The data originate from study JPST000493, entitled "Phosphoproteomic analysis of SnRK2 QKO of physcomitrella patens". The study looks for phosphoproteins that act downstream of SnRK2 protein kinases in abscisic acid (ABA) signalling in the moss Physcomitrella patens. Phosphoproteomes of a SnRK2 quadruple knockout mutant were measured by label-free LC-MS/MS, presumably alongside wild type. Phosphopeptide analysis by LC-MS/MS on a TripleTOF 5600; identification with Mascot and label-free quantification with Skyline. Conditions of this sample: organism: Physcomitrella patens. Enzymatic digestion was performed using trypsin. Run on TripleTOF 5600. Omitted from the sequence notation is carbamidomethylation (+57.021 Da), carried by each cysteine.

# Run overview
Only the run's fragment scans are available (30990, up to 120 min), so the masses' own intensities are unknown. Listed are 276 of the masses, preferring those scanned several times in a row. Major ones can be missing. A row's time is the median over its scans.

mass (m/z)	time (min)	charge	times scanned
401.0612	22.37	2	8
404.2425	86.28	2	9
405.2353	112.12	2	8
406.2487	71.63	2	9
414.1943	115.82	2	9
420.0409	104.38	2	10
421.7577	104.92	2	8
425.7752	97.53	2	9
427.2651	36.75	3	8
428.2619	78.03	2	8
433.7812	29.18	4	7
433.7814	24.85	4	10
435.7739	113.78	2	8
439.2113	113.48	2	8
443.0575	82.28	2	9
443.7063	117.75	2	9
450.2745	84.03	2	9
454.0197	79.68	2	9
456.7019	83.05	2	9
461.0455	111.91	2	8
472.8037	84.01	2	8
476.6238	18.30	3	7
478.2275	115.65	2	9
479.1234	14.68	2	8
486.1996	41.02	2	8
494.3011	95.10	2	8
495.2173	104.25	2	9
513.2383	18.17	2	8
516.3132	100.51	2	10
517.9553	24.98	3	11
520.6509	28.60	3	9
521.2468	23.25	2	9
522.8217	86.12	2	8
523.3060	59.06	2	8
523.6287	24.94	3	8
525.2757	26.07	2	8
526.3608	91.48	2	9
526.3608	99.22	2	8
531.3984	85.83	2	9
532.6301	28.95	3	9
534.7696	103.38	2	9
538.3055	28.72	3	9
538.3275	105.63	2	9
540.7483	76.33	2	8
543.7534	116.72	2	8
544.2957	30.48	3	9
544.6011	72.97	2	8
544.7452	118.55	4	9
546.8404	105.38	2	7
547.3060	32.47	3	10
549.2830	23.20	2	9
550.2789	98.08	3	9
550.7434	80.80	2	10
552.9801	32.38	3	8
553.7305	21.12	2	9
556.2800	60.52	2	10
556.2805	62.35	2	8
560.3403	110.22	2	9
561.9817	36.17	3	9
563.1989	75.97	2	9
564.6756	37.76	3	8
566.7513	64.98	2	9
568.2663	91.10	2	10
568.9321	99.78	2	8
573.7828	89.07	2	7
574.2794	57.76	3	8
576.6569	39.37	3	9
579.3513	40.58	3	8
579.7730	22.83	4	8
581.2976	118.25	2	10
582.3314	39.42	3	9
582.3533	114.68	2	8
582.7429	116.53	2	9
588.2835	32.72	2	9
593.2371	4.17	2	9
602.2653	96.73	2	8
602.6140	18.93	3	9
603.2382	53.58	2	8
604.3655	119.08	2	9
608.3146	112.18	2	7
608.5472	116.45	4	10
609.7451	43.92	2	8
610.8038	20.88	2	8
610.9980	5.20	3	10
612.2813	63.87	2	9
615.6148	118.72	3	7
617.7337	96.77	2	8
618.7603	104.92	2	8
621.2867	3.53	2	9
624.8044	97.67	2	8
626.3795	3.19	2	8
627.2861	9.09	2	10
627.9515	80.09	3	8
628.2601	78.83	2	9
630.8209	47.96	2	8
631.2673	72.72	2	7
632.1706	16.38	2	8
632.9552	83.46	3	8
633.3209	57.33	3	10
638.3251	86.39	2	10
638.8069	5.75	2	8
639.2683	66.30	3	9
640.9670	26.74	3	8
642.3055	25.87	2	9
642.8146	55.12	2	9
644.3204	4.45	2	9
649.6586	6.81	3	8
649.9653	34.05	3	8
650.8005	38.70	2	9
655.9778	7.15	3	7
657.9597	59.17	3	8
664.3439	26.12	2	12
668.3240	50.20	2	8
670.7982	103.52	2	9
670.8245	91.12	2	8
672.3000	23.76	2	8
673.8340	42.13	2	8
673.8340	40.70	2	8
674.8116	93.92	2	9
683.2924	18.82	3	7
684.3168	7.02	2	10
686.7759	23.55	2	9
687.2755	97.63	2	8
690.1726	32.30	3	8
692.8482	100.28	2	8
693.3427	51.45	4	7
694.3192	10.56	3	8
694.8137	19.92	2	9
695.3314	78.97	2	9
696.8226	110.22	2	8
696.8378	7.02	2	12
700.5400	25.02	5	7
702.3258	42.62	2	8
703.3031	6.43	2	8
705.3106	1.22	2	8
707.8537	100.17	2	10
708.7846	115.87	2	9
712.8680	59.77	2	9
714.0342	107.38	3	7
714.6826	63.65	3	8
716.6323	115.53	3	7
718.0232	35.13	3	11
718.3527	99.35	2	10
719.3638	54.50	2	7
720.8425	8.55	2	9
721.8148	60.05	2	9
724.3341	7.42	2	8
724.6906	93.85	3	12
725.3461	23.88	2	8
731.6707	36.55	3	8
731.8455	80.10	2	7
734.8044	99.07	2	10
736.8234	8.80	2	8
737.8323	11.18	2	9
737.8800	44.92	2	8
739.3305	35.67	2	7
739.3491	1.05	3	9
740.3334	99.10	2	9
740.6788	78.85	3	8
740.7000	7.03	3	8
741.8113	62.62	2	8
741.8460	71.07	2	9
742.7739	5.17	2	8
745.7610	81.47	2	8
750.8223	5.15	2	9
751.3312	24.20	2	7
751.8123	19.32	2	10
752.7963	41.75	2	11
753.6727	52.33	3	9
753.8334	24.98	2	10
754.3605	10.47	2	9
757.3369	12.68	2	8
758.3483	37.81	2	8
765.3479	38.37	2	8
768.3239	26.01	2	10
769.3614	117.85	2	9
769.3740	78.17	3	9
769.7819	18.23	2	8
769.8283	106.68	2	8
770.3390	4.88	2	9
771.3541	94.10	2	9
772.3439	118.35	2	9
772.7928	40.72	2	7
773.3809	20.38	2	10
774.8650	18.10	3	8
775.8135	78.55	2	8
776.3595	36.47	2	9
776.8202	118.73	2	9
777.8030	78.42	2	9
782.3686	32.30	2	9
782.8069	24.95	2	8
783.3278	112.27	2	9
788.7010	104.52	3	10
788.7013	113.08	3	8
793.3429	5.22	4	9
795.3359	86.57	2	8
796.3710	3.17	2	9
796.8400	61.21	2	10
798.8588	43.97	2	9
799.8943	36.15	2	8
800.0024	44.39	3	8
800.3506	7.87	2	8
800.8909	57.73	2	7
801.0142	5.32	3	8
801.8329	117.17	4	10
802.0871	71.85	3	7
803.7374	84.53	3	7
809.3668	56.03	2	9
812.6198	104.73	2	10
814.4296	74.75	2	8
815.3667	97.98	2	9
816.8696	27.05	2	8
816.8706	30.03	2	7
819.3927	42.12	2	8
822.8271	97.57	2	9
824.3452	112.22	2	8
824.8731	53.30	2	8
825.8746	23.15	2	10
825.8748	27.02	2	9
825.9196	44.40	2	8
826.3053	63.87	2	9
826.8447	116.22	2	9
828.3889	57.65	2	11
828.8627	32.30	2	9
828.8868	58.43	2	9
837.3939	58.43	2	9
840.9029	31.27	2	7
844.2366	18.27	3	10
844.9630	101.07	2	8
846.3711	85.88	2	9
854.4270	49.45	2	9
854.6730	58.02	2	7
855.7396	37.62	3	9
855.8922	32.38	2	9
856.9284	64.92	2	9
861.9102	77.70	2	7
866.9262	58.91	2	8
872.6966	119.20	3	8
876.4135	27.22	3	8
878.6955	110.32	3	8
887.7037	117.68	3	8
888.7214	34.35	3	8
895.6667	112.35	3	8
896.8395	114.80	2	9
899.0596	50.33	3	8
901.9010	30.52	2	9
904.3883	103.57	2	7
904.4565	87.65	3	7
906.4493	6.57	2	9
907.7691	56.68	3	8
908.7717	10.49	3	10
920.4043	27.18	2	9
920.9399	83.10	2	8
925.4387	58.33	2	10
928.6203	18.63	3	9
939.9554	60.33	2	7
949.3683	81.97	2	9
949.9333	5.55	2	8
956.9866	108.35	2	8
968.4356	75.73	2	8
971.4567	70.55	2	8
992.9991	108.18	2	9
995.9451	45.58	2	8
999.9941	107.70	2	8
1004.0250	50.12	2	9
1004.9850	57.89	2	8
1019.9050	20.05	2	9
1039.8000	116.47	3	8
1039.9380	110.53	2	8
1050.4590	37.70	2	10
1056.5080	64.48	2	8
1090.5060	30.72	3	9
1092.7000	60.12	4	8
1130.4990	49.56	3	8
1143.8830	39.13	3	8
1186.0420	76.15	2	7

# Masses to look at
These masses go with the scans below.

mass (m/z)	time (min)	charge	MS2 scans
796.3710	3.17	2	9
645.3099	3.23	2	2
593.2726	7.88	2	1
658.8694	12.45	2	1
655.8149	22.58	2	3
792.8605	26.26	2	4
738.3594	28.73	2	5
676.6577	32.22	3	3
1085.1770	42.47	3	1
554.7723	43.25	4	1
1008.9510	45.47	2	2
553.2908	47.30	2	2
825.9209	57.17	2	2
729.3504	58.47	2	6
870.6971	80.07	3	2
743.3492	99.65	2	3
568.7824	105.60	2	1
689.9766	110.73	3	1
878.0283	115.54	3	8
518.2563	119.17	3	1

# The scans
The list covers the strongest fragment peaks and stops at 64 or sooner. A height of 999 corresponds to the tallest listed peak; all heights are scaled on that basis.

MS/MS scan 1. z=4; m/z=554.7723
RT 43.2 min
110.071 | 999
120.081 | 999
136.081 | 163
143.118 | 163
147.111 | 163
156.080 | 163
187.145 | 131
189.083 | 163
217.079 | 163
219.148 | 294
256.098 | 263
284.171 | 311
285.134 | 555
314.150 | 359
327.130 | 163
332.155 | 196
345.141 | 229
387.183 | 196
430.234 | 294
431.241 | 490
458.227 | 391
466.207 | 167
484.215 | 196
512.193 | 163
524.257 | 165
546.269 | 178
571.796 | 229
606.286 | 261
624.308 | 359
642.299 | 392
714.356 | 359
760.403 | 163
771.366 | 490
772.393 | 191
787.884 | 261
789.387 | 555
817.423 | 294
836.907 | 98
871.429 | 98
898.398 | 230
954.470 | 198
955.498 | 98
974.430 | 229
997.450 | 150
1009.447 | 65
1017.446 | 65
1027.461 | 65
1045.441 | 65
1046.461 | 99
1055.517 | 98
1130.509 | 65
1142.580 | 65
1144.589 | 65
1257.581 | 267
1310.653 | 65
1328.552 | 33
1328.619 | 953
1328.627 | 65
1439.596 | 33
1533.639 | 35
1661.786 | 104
Peaks accounted for:
ion	m/z
y1 +K	147.111
y2 +H	284.171
y3 +F	431.241
y4 +D	546.269
y6 +TI	760.403
y7 +G	817.423
y8 +H	954.470
y9 +T	1055.517
y10 +S	1142.580
y11 +D	1257.581
y12 +A	1328.627
y13++ +V	714.356
y14++ +F	787.884
y15 +S	1661.786
b4	387.183
b5 +A	458.227
b7 +PS	642.299
b8 +F	789.387
y16-NH3++	871.429
b7-H2O	624.308
b8-H2O	771.366
a2	143.118
int FH	285.134
int GDTA	345.141
immonium H	110.071
immonium F	120.081
Best candidate: LGDTAPSFVADSTHGTIDFHK (very high)

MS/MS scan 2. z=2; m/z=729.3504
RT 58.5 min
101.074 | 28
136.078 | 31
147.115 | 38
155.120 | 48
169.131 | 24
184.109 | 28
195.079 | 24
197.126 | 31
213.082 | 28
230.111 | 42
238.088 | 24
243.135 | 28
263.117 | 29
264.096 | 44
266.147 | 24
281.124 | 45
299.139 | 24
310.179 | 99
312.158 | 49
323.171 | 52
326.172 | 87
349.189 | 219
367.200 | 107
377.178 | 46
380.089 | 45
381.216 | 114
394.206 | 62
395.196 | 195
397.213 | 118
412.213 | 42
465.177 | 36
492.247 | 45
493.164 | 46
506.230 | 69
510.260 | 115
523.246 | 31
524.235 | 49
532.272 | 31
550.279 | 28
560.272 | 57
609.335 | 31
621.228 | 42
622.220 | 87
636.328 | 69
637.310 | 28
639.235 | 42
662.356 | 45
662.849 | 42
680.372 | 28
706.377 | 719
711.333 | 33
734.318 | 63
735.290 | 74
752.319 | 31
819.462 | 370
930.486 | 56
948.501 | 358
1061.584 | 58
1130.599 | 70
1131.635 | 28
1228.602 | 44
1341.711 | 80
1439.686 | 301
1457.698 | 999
Peaks accounted for:
ion	m/z
y1 +K	147.115
y2 +Y	310.179
y3 +A	381.216
y4 +E	510.260
y5 +V	609.335
y6 +P	706.377
y7 +L	819.462
y8 +E	948.501
y9 +I	1061.584
y10 +S[+79.9663]	1228.602
b2 +QT	230.111
b5 +S[+79.9663]IE	639.235
b6 +L	752.319
y4-H2O	492.247
y8-H2O	930.486
y10-H3PO4	1130.599
b3-H3PO4	299.139
b3-NH3	380.089
b4-H3PO4	412.213
b4-NH3	493.164
b5-H2O	621.228
b5-NH3	622.220
b6-H2O	734.318
b6-NH3	735.290
precursor-H3PO4++	680.372
precursor	1457.698
int IE	243.135
int PVE	326.172
int PVEAY	560.272
immonium Y	136.078
Best candidate: QTS[+79.9663]IELPVEAYK (very high)

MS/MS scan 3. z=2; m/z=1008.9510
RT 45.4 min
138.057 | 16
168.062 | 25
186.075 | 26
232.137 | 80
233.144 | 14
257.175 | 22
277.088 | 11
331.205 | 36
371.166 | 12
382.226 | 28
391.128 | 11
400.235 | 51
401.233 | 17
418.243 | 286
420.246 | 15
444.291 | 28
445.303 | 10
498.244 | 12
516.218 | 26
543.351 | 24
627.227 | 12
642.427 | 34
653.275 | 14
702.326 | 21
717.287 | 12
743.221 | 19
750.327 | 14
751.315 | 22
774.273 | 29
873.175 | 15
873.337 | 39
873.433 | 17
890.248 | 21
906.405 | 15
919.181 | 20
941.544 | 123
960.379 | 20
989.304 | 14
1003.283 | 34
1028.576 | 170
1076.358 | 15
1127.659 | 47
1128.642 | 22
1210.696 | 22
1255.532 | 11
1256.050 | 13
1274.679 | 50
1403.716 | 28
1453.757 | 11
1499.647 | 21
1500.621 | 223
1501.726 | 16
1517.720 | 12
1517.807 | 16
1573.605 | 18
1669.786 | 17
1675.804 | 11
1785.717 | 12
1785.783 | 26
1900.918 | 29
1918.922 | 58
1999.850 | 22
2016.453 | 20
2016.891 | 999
Peaks accounted for:
ion	m/z
y2 +GR	232.137
y3 +V	331.205
y4 +L	444.291
y5 +V	543.351
y6 +V	642.427
y9 +PSD	941.544
y10 +S	1028.576
y11 +V	1127.659
y12 +M[+15.9949]	1274.679
y13 +E	1403.716
y16 +SAN	1675.804
b7	743.221
b8 +M[+15.9949]	890.248
b10 +VS	1076.358
b15	1573.605
b17 +LV	1785.783
y14-CH4SO	1453.757
y17-NH3++	873.433
precursor	2016.891
int NEM[+15.9949]	391.128
Best candidate: S[+79.9663]SSSANEM[+15.9949]VSPSDVVLVGR (low); else SSSS[+79.9663]ANEM[+15.9949]VSPSDVVLVGR (very low); else SSS[+79.9663]SANEM[+15.9949]VSPSDVVLVGR (very low); else SS[+79.9663]SSANEM[+15.9949]VSPSDVVLVGR (very low)
Localization is not certain.

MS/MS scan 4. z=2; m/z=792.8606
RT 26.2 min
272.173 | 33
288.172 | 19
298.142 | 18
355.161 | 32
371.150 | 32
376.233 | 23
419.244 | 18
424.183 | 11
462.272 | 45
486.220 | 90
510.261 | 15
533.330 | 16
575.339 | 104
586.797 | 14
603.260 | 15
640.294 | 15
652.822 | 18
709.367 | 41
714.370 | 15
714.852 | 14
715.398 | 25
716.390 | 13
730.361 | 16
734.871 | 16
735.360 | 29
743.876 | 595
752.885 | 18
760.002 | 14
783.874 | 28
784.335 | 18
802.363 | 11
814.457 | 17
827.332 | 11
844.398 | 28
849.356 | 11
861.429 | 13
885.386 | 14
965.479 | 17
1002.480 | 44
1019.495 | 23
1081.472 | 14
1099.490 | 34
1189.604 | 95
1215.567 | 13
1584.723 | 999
Peaks accounted for:
ion	m/z
y2 +PR	272.173
y4 +FR	575.339
y7 +NGD	861.429
y9 +SA	1019.495
y9++	510.261
y11 +GL	1189.604
y12++ +D	652.822
y13++ +I	709.367
y6-NH3	730.361
y7-NH3	844.398
y9-NH3	1002.480
y11-NH3++	586.797
b3-H3PO4	298.142
b4-H3PO4	355.161
b12-H3PO4	1215.567
precursor-H3PO4++	743.876
precursor-NH3++	784.335
precursor	1584.723
Best candidate: S[+79.9663]IDGLSANGDFRPR (very high)

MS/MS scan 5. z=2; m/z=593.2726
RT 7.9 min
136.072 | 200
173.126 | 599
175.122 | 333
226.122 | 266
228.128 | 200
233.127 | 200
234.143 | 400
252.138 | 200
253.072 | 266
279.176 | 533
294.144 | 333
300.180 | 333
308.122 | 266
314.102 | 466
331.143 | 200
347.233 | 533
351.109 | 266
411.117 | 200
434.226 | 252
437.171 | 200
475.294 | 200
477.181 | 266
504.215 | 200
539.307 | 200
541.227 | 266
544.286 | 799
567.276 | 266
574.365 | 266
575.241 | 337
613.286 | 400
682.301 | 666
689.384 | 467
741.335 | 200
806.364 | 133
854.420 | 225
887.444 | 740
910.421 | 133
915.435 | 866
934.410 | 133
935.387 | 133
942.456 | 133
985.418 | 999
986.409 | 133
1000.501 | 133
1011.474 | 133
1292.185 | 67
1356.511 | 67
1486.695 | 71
Peaks accounted for:
ion	m/z
y2 +SK	234.143
y3 +L	347.233
y4 +Q	475.294
y5 +V	574.365
y6 +D	689.384
y8 +S[+79.9663]E	985.418
y8-H3PO4	887.444
b6-H3PO4	613.286
b7-H3PO4	741.335
b8-H3PO4	854.420
b8-H2O	934.410
b8-NH3	935.387
a2	173.126
precursor-H3PO4++	544.286
Best candidate: SLS[+79.9663]EDVQLSK (high)

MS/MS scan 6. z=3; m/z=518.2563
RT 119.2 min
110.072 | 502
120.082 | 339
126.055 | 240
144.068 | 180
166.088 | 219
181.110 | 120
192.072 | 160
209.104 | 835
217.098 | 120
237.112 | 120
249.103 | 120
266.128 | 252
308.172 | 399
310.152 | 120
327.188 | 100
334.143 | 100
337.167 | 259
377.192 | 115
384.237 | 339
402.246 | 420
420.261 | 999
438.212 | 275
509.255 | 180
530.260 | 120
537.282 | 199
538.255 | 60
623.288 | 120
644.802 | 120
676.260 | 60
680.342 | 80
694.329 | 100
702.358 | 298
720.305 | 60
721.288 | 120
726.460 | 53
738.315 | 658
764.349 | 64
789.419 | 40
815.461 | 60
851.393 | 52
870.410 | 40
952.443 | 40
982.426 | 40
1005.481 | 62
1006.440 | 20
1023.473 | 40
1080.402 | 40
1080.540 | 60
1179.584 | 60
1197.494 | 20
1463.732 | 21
Peaks accounted for:
ion	m/z
y1 +F	166.088
y6	702.358
b2 +AH	209.104
b3 +V	308.172
b5 +SN	509.255
b6 +N	623.288
b7 +D	738.315
b8 +I	851.393
b9 +T	952.443
b10 +A	1023.473
b12++ +HQ	644.802
b13++ +V	694.329
y13-H2O	1463.732
b4-H2O	377.192
b7-H2O	720.305
b7-NH3	721.288
b10-H2O	1005.481
b10-NH3	1006.440
a2	181.110
int TAH	310.152
int HVSN	438.212
immonium H	110.072
immonium F	120.082
Best candidate: AHVSNNDITAHQVF (very high)

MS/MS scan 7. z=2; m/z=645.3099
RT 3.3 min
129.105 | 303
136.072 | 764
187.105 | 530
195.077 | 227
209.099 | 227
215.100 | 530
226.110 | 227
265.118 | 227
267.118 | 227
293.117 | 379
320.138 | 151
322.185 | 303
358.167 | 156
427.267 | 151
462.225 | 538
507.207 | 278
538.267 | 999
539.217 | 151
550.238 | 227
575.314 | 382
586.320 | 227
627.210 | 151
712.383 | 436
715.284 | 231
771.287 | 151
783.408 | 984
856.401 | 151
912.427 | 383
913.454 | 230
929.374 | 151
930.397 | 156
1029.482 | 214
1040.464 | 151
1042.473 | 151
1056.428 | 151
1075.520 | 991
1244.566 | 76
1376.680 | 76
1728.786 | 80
Peaks accounted for:
ion	m/z
y4	462.225
y5 +L	575.314
y6 +H	712.383
y7 +A	783.408
y9 +YE	1075.520
y9++	538.267
b2 +DV	215.100
b4 +YE	507.207
b9	1029.482
y3-NH3	358.167
a2	187.105
int AHL	322.185
Best candidate: DVYEAHLSNNK (very high)

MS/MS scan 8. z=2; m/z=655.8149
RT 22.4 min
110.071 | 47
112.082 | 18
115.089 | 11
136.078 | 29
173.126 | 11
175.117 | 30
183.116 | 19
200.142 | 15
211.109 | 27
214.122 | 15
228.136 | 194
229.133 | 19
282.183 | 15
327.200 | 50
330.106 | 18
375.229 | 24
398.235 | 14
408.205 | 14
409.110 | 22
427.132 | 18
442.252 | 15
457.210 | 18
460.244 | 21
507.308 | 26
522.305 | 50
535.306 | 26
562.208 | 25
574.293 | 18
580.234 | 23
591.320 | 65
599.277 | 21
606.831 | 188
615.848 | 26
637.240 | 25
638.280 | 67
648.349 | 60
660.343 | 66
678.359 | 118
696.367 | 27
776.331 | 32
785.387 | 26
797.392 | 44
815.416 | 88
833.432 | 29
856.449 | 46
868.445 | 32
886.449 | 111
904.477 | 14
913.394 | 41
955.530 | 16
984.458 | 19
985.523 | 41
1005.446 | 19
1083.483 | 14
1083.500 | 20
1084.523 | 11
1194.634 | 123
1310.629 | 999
Peaks accounted for:
ion	m/z
y1 +R	175.117
y3 +SL	375.229
y4 +F	522.305
y6 +SS[+79.9663]	776.331
y7 +H	913.394
y9 +VA	1083.500
y10++ +N	599.277
b2 +LN	228.136
b3 +V	327.200
b4 +A	398.235
b5 +H	535.306
y5-H3PO4	591.320
y6-H3PO4	678.359
y7-H3PO4	815.416
y7-H3PO4++	408.205
y8-H3PO4	886.449
y9-H3PO4	985.523
b2-NH3	211.109
a2	200.142
a5	507.308
precursor-H3PO4++	606.831
precursor	1310.629
immonium H	110.071
Best candidate: LNVAHSS[+79.9663]FSLR (high); else LNVAHS[+79.9663]SFSLR (very low)
Localization is not certain.

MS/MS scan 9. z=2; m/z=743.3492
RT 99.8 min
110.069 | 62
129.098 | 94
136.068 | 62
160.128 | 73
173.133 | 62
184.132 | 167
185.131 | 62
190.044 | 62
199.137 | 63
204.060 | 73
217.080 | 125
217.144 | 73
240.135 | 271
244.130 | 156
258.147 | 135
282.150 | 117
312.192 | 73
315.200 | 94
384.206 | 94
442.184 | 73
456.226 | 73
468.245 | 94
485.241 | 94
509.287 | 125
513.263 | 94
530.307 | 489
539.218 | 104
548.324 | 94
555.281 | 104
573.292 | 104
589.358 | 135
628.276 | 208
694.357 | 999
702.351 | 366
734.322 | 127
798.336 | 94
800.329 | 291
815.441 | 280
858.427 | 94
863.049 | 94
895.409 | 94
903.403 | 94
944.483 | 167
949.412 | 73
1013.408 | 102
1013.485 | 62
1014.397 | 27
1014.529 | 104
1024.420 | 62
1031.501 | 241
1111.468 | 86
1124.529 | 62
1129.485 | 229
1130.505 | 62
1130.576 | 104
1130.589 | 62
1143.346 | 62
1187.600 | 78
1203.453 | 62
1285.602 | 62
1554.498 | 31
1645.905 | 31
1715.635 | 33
Peaks accounted for:
ion	m/z
y5	628.276
y7 +GD	800.329
y10 +SEL	1129.485
y12 +GV	1285.602
b3 +LSG	258.147
b6 +VSE	573.292
b9 +LGD	858.427
y5-H3PO4	530.307
y7-H3PO4	702.351
y8-H3PO4	815.441
y8-H2O	895.409
y9-H3PO4	944.483
y10-H3PO4	1031.501
y10-H2O	1111.468
y11-H3PO4	1130.576
y12-H3PO4	1187.600
b3-H2O	240.135
b6-H2O	555.281
a2	173.133
precursor-H3PO4++	694.357
int SGV	244.130
Best candidate: LSGVSELGDTGRS[+79.9663]K (high); else LSGVSELGDT[+79.9663]GRSK (very low)
Localization is not certain.

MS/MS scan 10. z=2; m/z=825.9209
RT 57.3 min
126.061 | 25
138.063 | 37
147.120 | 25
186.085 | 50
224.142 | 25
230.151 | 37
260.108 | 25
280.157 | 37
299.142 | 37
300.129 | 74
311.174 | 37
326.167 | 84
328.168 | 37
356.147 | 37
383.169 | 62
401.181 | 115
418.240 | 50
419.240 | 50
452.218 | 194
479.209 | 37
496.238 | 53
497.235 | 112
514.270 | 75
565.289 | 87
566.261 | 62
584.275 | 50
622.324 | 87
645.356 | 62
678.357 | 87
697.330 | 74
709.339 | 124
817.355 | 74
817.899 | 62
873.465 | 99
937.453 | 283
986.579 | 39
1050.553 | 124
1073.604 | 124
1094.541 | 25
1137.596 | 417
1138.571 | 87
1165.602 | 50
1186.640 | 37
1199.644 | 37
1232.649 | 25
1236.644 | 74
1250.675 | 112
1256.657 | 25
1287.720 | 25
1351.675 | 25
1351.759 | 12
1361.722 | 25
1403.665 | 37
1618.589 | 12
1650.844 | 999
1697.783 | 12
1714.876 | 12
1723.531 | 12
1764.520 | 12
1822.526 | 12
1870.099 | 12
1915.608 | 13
Peaks accounted for:
ion	m/z
y4	452.218
y6 +GI	622.324
y9 +IDS	937.453
y10 +I	1050.553
y11 +S	1137.596
y12 +L	1250.675
b2 +AN	186.085
b3 +N	300.129
b4 +T	401.181
b5 +L	514.270
b12	1199.644
b13 +G	1256.657
b14 +M[+15.9949]	1403.665
y2-H2O	230.151
y7-CH4SO	645.356
y9-CH4SO	873.465
y12-H2O	1232.649
y13-CH4SO	1287.720
b4-H2O	383.169
b5-NH3	497.235
b6-NH3	584.275
precursor	1650.844
Best candidate: ANNTLSIIDSGIGM[+15.9949]TK (very high)

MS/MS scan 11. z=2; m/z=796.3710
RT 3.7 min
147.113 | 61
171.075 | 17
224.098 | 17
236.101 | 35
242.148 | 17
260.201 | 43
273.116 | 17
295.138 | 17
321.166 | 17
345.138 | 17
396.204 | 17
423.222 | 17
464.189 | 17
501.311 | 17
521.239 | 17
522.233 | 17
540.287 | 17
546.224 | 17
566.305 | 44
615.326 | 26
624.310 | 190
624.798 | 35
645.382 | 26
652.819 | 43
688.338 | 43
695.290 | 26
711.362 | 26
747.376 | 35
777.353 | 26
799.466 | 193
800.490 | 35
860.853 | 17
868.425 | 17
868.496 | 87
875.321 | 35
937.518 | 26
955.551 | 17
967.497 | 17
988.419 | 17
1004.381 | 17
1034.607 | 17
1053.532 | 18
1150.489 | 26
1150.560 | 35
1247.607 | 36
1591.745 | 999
Peaks accounted for:
ion	m/z
y1 +K	147.113
y2 +L	260.201
y7	645.382
y9 +PG	799.466
y12 +PSS[+79.9663]	1150.560
y13 +P	1247.607
y13++	624.310
y14++ +G	652.819
y15++ +A	688.338
b4	345.138
b11	1004.381
y10-H3PO4	868.496
b6-H2O	521.239
b8-H3PO4	695.290
precursor-H3PO4++	747.376
precursor	1591.745
Best candidate: ESAGPPSS[+79.9663]PGGSGALLK (high)

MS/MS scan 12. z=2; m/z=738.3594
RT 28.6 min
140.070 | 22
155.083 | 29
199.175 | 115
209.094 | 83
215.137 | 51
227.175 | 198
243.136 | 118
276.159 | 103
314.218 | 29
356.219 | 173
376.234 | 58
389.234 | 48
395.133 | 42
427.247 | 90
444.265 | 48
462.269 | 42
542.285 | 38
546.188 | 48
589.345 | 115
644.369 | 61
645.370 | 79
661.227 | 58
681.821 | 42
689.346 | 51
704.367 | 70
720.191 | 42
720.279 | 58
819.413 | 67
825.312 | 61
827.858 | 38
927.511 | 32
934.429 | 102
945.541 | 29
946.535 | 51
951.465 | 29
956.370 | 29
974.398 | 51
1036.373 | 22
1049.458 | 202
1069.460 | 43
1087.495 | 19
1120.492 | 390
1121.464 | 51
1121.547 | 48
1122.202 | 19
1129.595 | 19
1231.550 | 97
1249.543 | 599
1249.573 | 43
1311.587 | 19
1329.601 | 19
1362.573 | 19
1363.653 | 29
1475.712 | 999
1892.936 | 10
Peaks accounted for:
ion	m/z
y2 +EK	276.159
y3 +L	389.234
y5 +SL	589.345
y7 +DD	819.413
y8 +D	934.429
y9 +D	1049.458
y10 +A	1120.492
y11 +E	1249.543
y12++ +L	681.821
b2 +LL	227.175
b3 +E	356.219
b4 +A	427.247
b5 +D	542.285
b9	974.398
b10 +L	1087.495
b12 +LE	1329.601
y11-H2O	1231.550
b9-H2O	956.370
b10-H2O	1069.460
b12-H2O	1311.587
precursor	1475.712
int LE-CO	215.137
int LE	243.136
Best candidate: LLEADDDDSLLEK (very high)

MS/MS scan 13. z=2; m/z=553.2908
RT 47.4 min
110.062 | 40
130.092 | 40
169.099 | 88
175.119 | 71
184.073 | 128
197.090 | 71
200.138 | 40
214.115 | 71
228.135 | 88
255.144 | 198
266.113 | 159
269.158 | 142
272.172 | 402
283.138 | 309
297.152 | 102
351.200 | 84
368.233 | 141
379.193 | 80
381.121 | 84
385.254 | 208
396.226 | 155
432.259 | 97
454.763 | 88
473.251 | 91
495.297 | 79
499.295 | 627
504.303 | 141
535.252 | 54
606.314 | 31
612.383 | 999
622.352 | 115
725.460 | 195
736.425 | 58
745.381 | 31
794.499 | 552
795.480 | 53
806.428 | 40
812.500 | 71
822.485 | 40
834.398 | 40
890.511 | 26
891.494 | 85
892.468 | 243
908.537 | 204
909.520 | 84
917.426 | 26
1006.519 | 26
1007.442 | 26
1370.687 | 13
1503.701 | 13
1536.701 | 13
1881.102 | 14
Peaks accounted for:
ion	m/z
y1 +R	175.119
y2 +P	272.172
y3 +L	385.254
y4 +N	499.295
y5 +L	612.383
y6 +I	725.460
y7 +S[+79.9663]	892.468
y8 +N	1006.519
b2 +VN	214.115
b3 +S[+79.9663]	381.121
b7	834.398
y2-NH3	255.144
y3-NH3	368.233
y7-H3PO4	794.499
y8-H3PO4	908.537
y8-H3PO4++	454.763
b2-NH3	197.090
b3-H3PO4	283.138
b4-H3PO4	396.226
b7-H3PO4	736.425
precursor-H3PO4++	504.303
int LN-CO	200.138
int LN	228.135
Best candidate: VNS[+79.9663]ILNLPR (high)

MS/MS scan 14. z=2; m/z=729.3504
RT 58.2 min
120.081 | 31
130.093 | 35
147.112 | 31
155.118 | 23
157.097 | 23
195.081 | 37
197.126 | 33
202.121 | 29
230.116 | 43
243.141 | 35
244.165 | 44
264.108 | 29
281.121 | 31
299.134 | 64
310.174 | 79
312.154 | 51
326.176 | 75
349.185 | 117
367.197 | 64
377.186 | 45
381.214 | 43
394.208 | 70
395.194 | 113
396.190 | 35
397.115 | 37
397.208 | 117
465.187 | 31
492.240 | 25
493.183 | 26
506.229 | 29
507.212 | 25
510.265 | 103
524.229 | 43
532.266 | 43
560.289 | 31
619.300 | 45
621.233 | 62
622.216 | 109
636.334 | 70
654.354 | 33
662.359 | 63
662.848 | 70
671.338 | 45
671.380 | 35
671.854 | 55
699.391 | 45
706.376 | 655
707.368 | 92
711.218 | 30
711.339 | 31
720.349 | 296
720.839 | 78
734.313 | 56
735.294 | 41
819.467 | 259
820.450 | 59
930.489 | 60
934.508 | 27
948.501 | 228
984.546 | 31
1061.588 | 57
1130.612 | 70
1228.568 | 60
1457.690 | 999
Same precursor as scan 2 and at about the same time. The peaks in common include scan 2's y1, y2, y3, y4, y6, y7, y8 and y9.
Peaks accounted for:
ion	m/z
y1 +K	147.112
y2 +Y	310.174
y3 +A	381.214
y4 +E	510.265
y6 +PV	706.376
y7 +L	819.467
y8 +E	948.501
y9 +I	1061.588
y10 +S[+79.9663]	1228.568
b2 +QT	230.116
b3 +S[+79.9663]	397.115
y4-H2O	492.240
y8-H2O	930.489
y10-H3PO4	1130.612
b3-H3PO4	299.134
b5-H2O	621.233
b5-NH3	622.216
b6-H3PO4	654.354
b6-H2O	734.313
b6-NH3	735.294
a2	202.121
precursor-H2O++	720.349
precursor-NH3++	720.839
precursor	1457.690
int PVEA	397.208
Best candidate: QTS[+79.9663]IELPVEAYK (high)

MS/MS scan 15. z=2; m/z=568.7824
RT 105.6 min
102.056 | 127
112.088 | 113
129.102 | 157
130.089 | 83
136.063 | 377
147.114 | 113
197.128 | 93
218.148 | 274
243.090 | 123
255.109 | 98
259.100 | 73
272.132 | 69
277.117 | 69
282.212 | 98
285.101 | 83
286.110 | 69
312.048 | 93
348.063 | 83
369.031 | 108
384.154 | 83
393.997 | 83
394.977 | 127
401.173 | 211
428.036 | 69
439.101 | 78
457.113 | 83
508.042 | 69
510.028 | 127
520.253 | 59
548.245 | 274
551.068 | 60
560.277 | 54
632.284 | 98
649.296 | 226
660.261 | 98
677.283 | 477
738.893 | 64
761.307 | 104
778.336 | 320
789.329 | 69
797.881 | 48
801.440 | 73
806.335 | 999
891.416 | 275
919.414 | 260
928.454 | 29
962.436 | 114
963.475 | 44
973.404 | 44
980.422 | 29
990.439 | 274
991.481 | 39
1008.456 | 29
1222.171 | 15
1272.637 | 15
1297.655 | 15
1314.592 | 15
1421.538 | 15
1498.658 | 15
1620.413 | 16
Peaks accounted for:
ion	m/z
y1 +K	147.114
y2 +A	218.148
b2 +RD	272.132
b3 +E	401.173
b4 +F	548.245
b5 +E	677.283
b6 +E	806.335
b7 +L	919.414
b8 +A	990.439
y1-H2O	129.102
y1-NH3	130.089
y8-H2O	962.436
b2-NH3	255.109
b3-NH3	384.154
b5-NH3	660.261
b8-NH3	973.404
a7	891.416
precursor-NH3++	560.277
int EF	277.117
Best candidate: RDEFEELAK (very high)

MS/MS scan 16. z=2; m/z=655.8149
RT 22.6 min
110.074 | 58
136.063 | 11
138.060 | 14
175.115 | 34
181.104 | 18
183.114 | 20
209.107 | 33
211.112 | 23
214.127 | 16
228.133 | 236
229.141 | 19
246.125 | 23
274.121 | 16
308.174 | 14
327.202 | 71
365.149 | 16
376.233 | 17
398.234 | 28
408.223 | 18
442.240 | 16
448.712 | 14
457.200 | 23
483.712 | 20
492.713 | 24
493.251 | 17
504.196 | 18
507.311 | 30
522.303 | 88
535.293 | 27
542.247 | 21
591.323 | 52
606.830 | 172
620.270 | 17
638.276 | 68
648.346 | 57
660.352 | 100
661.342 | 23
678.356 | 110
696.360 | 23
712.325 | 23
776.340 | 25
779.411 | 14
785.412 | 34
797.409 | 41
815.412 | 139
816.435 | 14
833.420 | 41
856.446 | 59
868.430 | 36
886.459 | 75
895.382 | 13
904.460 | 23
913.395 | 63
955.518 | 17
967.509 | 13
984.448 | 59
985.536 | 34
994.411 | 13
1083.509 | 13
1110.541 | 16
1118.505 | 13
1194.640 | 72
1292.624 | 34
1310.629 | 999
The same precursor as scan 8 and at about the same time. The peaks in common include that scan's b2, b3, b4, b5, y4, y6, y7 and y9.
Peaks accounted for:
ion	m/z
y4	522.303
y6 +SS[+79.9663]	776.340
y7 +H	913.395
y7++	457.200
y8 +A	984.448
y8++	492.713
y9 +V	1083.509
y9++	542.247
b2 +LN	228.133
b3 +V	327.202
b4 +A	398.234
b5 +H	535.293
y5-H3PO4	591.323
y6-H3PO4	678.356
y7-H3PO4	815.412
y7-H2O	895.382
y8-H3PO4	886.459
y8-H2O++	483.712
y9-H3PO4	985.536
b10-H2O	1118.505
precursor-H3PO4++	606.830
precursor	1310.629
int VAH	308.174
immonium H	110.074
Best candidate: LNVAHSS[+79.9663]FSLR (high)

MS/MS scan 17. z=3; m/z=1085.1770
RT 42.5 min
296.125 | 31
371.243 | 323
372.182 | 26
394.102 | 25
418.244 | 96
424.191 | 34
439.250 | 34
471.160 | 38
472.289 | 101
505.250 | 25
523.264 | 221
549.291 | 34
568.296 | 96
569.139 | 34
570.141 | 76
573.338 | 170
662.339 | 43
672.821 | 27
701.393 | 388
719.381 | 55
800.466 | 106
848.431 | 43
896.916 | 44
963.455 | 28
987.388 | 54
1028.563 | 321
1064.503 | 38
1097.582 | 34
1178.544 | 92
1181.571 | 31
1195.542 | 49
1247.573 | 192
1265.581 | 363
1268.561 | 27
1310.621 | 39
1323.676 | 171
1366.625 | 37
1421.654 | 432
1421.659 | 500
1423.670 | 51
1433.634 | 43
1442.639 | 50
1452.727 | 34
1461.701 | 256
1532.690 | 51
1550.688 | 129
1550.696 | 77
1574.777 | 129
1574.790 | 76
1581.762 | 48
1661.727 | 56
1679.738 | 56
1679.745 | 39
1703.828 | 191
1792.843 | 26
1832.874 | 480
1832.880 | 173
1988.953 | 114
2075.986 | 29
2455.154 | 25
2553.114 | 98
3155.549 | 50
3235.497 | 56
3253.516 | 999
Peaks accounted for:
ion	m/z
y3 +PVR	371.243
y4 +T	472.289
y5 +T	573.338
y6 +Q	701.393
y7 +V	800.466
y9 +PM	1028.563
y10 +S[+79.9663]	1195.542
y12 +PE	1421.654
y13 +E	1550.696
y14 +E	1679.738
y15 +I	1792.843
y15++	896.916
y17 +PV	1988.953
y18 +S	2075.986
b4	424.191
b5 +V	523.264
b7 +PV	719.381
b8 +E	848.431
b9 +D	963.455
b11 +NT	1178.544
b12 +S	1265.581
b14 +PV	1461.701
b15 +I	1574.777
b16 +E	1703.828
b17 +E	1832.874
b23	2553.114
y10-H3PO4	1097.582
y10-H3PO4++	549.291
y12-H3PO4	1323.676
y12-H3PO4++	662.339
y13-H3PO4	1452.727
y13-H2O	1532.690
y14-H3PO4	1581.762
y14-H2O	1661.727
b5-H2O	505.250
b12-H2O	1247.573
b13-H2O++	672.821
b20-H3PO4++	1064.503
b23-H3PO4	2455.154
b23-NH3++	1268.561
b26-NH3++	1433.634
precursor	3253.516
int PES[+79.9663]	394.102
int PVIEE	568.296
Best candidate: HTGQVPVEDNTSPVIEEPES[+79.9663]PMVQTTPVR (very high)

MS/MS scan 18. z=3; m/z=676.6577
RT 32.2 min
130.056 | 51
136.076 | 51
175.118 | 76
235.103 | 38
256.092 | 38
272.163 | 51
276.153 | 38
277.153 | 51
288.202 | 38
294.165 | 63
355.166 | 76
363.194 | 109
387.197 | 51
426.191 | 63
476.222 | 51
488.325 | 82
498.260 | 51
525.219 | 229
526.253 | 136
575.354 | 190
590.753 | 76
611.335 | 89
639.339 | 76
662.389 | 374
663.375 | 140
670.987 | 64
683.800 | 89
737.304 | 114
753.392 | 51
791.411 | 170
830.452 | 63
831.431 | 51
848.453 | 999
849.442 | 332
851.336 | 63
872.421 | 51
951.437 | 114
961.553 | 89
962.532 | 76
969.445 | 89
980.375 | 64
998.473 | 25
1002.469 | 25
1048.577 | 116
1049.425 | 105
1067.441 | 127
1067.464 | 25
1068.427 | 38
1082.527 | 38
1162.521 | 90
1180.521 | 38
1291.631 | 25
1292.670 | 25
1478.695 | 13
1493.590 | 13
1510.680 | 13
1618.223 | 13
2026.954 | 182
Peaks accounted for:
ion	m/z
y1 +R	175.118
y2 +L	288.202
y4 +SL	488.325
y5 +S	575.354
y6 +S	662.389
y7 +E	791.411
y8 +G	848.453
y10 +SL	1048.577
y13 +GGE	1291.631
b2 +RH	294.165
b5 +S[+79.9663]YI	737.304
b9	1067.441
b10 +L	1180.521
b10++	590.753
b12++ +GE	683.800
y8-H2O	830.452
y8-NH3	831.431
b2-H2O	276.153
b3-H3PO4	363.194
b4-H3PO4	526.253
b5-H3PO4	639.339
b7-H3PO4	753.392
b9-H3PO4	969.445
b9-H2O	1049.425
b9-H2O++	525.219
b10-H3PO4	1082.527
b10-H2O	1162.521
precursor-NH3+++	670.987
immonium Y	136.076
Best candidate: RHS[+79.9663]YIGGESLGESSSLLR (very high)

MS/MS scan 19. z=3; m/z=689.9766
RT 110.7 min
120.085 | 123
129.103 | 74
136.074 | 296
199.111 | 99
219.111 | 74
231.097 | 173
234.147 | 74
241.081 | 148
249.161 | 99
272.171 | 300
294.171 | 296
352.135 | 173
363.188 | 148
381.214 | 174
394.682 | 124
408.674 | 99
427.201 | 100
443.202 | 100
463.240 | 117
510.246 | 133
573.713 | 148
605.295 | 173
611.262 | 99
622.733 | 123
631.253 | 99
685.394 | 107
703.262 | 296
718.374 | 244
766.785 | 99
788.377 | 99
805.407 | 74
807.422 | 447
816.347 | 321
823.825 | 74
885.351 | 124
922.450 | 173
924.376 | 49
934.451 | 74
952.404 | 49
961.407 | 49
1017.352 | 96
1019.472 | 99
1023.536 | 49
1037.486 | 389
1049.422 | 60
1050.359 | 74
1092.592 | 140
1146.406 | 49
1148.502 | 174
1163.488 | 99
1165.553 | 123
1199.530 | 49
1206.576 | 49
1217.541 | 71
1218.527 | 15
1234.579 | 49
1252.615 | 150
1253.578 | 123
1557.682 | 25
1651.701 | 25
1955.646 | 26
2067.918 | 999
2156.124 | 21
Peaks accounted for:
ion	m/z
y2 +SK	234.147
y3 +F	381.214
y4 +E	510.246
y7 +PTV	807.422
y8 +D	922.450
y9 +D	1037.486
y10 +Q	1165.553
b2 +RH	294.171
b5 +S[+79.9663]QN	703.262
b5++	352.135
b6 +I	816.347
b6++	408.674
b10++	631.253
b16++	961.407
y1-H2O	129.103
y9-H2O	1019.472
y10-NH3	1148.502
y11-H2O	1234.579
b3-H3PO4	363.188
b5-H3PO4	605.295
b6-H3PO4	718.374
b7-H3PO4	805.407
b10-NH3++	622.733
b16-H2O++	952.404
precursor	2067.918
Best candidate: RHS[+79.9663]QNISQDDPTVEFSK (very high)

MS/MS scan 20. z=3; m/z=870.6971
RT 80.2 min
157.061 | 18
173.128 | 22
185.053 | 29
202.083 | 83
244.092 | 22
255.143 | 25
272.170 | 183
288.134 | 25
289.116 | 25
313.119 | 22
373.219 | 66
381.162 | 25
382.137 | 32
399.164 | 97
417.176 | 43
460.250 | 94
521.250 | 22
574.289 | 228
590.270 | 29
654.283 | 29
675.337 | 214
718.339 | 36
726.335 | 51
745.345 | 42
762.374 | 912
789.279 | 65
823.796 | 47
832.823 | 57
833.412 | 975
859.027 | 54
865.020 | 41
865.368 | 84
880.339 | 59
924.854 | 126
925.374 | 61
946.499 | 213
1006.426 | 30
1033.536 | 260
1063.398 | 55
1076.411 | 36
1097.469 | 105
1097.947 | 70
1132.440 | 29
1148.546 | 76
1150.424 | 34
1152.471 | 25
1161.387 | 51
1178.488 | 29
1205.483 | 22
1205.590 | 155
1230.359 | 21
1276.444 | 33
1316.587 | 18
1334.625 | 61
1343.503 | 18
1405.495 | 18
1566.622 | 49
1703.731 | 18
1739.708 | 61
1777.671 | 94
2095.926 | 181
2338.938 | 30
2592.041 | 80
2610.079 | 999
Peaks accounted for:
ion	m/z
y2 +PR	272.170
y3 +T	373.219
y4 +S	460.250
y5 +N	574.289
y6 +T	675.337
y7 +S	762.374
y8 +A	833.412
y9 +L	946.499
y10 +S	1033.536
y11 +D	1148.546
y12 +G	1205.590
y13 +E	1334.625
y22++	1097.469
b2 +SN	202.083
b3 +S	289.116
b4 +Q	417.176
b13	1276.444
b14 +E	1405.495
b16++ +GD	789.279
b18 +SL	1777.671
b19++ +A	924.854
b24	2338.938
y2-NH3	255.143
y7-NH3	745.345
y13-H2O	1316.587
y18-H3PO4	1703.731
y22-H3PO4	2095.926
y23-H2O++	1152.471
b2-NH3	185.053
b4-H2O	399.164
b7-H2O	654.283
b11-H3PO4	1006.426
b13-H3PO4	1178.488
b17-H3PO4	1566.622
b17-H2O++	823.796
b18-H2O++	880.339
precursor-NH3+++	865.020
precursor	2610.079
int PASHGA	521.250
Best candidate: SNSQPASHGAS[+79.9663]GDEGDSLASTNSTPR (moderate); else SNSQPAS[+79.9663]HGASGDEGDSLASTNSTPR (very low)
Localization is not certain.

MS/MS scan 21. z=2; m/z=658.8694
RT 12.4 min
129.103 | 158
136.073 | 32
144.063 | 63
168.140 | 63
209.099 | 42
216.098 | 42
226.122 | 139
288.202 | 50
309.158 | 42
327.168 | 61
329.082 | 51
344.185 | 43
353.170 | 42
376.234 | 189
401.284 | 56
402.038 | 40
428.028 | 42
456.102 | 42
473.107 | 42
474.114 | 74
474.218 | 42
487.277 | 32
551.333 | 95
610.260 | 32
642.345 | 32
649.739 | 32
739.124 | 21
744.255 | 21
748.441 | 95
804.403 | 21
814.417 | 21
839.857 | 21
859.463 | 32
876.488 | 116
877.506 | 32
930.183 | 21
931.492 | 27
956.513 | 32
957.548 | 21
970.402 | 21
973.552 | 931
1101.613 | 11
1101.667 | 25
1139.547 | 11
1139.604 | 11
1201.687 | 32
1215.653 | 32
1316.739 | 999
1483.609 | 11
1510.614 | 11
Peaks accounted for:
ion	m/z
y2 +IR	288.202
y3 +I	401.284
y6 +FAE	748.441
y7 +Q	876.488
y8 +P	973.552
y8++	487.277
y9++ +K	551.333
b2 +TN	216.098
y7-NH3	859.463
y8-NH3	956.513
b3-NH3	327.168
precursor	1316.739
Best candidate: TNKPQFAEIIR (very high)

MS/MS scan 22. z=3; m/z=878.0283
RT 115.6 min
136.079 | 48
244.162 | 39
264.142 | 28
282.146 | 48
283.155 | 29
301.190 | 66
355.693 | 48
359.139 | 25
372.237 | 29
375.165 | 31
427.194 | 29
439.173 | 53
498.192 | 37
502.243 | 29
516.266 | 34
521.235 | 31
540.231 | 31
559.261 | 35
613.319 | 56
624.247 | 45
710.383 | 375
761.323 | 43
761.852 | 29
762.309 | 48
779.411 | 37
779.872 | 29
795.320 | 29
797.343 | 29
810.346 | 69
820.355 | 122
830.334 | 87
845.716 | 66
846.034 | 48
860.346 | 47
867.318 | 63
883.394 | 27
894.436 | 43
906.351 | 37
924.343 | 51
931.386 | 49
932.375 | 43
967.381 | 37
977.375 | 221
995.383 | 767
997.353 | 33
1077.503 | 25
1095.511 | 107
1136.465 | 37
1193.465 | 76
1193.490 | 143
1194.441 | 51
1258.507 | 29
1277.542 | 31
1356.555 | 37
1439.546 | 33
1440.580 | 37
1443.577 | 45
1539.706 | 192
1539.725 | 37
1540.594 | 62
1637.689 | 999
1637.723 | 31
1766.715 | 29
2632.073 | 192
Peaks accounted for:
ion	m/z
y2 +PK	244.162
y3 +G	301.190
y7	613.319
y8 +P	710.383
y8++	355.693
y11++ +SDS[+79.9663]	540.231
y12 +G	1136.465
y13 +G	1193.490
y14 +Y	1356.555
y15 +S	1443.577
y17 +PP	1637.689
b3 +M[+15.9949]YQ	439.173
b6 +GGA	624.247
b9 +GGE	867.318
b10 +G	924.343
b11 +A	995.383
y9-H3PO4	779.411
y9-NH3	860.346
y10-H3PO4	894.436
y13-H3PO4	1095.511
y16-NH3++	762.309
y17-H3PO4	1539.706
y17-H2O++	810.346
b3-CH4SO	375.165
b10-H2O	906.351
b11-CH4SO	931.386
b11-H2O	977.375
b14-H2O	1258.507
precursor	2632.073
int PPS	282.146
Best candidate: M[+15.9949]YQGGAGGEGAPPSYGGSDS[+79.9663]PPSGAGPK (high); else M[+15.9949]YQGGAGGEGAPPSYGGS[+79.9663]DSPPSGAGPK (very low)
Localization is not certain.

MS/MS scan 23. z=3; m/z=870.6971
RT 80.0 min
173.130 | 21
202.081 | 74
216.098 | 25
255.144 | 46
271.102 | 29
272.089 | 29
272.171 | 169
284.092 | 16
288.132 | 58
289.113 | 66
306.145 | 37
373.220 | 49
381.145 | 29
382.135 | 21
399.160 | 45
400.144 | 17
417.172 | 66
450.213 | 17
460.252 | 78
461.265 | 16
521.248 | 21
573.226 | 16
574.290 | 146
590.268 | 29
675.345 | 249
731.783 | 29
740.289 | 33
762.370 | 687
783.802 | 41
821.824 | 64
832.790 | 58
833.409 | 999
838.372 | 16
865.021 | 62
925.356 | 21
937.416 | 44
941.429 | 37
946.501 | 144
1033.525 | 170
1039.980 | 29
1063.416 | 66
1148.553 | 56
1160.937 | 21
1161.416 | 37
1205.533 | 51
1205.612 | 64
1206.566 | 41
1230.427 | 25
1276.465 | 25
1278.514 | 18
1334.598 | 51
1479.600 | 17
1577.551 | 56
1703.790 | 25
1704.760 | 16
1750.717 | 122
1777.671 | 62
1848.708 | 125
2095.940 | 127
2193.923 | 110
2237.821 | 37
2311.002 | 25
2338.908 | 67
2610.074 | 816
Peaks accounted for:
ion	m/z
y2 +PR	272.171
y3 +T	373.220
y4 +S	460.252
y5 +N	574.290
y6 +T	675.345
y7 +S	762.370
y8 +A	833.409
y9 +L	946.501
y10 +S	1033.525
y11 +D	1148.553
y13 +EG	1334.598
y22	2193.923
b2 +SN	202.081
b3 +S	289.113
b4 +Q	417.172
b10	937.416
b12 +S[+79.9663]G	1161.416
b13 +D	1276.465
b16 +EGD	1577.551
b17++ +S	832.790
b18 +L	1777.671
b19 +A	1848.708
b23	2237.821
b24 +T	2338.908
y2-NH3	255.144
y22-H3PO4	2095.940
y24-H3PO4	2311.002
b3-H2O	271.102
b3-NH3	272.089
b4-H2O	399.160
b4-NH3	400.144
b16-H3PO4	1479.600
b16-H3PO4++	740.289
b17-H3PO4++	783.802
b19-H3PO4	1750.717
b24-H2O++	1160.937
precursor-NH3+++	865.021
precursor	2610.074
int SQ	216.098
int PASHGA	521.248
Best candidate: SNSQPASHGAS[+79.9663]GDEGDSLASTNSTPR (high)

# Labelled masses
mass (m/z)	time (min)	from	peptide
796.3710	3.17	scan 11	ESAGPPSS[+79.9663]PGGSGALLK
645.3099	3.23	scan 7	DVYEAHLSNNK
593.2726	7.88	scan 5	SLS[+79.9663]EDVQLSK
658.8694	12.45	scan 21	TNKPQFAEIIR
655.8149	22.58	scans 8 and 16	LNVAHSS[+79.9663]FSLR
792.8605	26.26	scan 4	S[+79.9663]IDGLSANGDFRPR
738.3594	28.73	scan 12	LLEADDDDSLLEK
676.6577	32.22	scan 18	RHS[+79.9663]YIGGESLGESSSLLR
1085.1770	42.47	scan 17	HTGQVPVEDNTSPVIEEPES[+79.9663]PMVQTTPVR
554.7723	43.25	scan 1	LGDTAPSFVADSTHGTIDFHK
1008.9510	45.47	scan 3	S[+79.9663]SSSANEM[+15.9949]VSPSDVVLVGR (site uncertain)
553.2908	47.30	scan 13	VNS[+79.9663]ILNLPR
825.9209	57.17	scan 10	ANNTLSIIDSGIGM[+15.9949]TK
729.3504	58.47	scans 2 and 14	QTS[+79.9663]IELPVEAYK
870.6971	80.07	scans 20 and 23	SNSQPASHGAS[+79.9663]GDEGDSLASTNSTPR
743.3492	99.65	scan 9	LSGVSELGDTGRS[+79.9663]K (site uncertain)
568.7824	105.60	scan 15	RDEFEELAK
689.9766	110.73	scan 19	RHS[+79.9663]QNISQDDPTVEFSK
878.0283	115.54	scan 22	M[+15.9949]YQGGAGGEGAPPSYGGSDS[+79.9663]PPSGAGPK (site uncertain)
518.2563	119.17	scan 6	AHVSNNDITAHQVF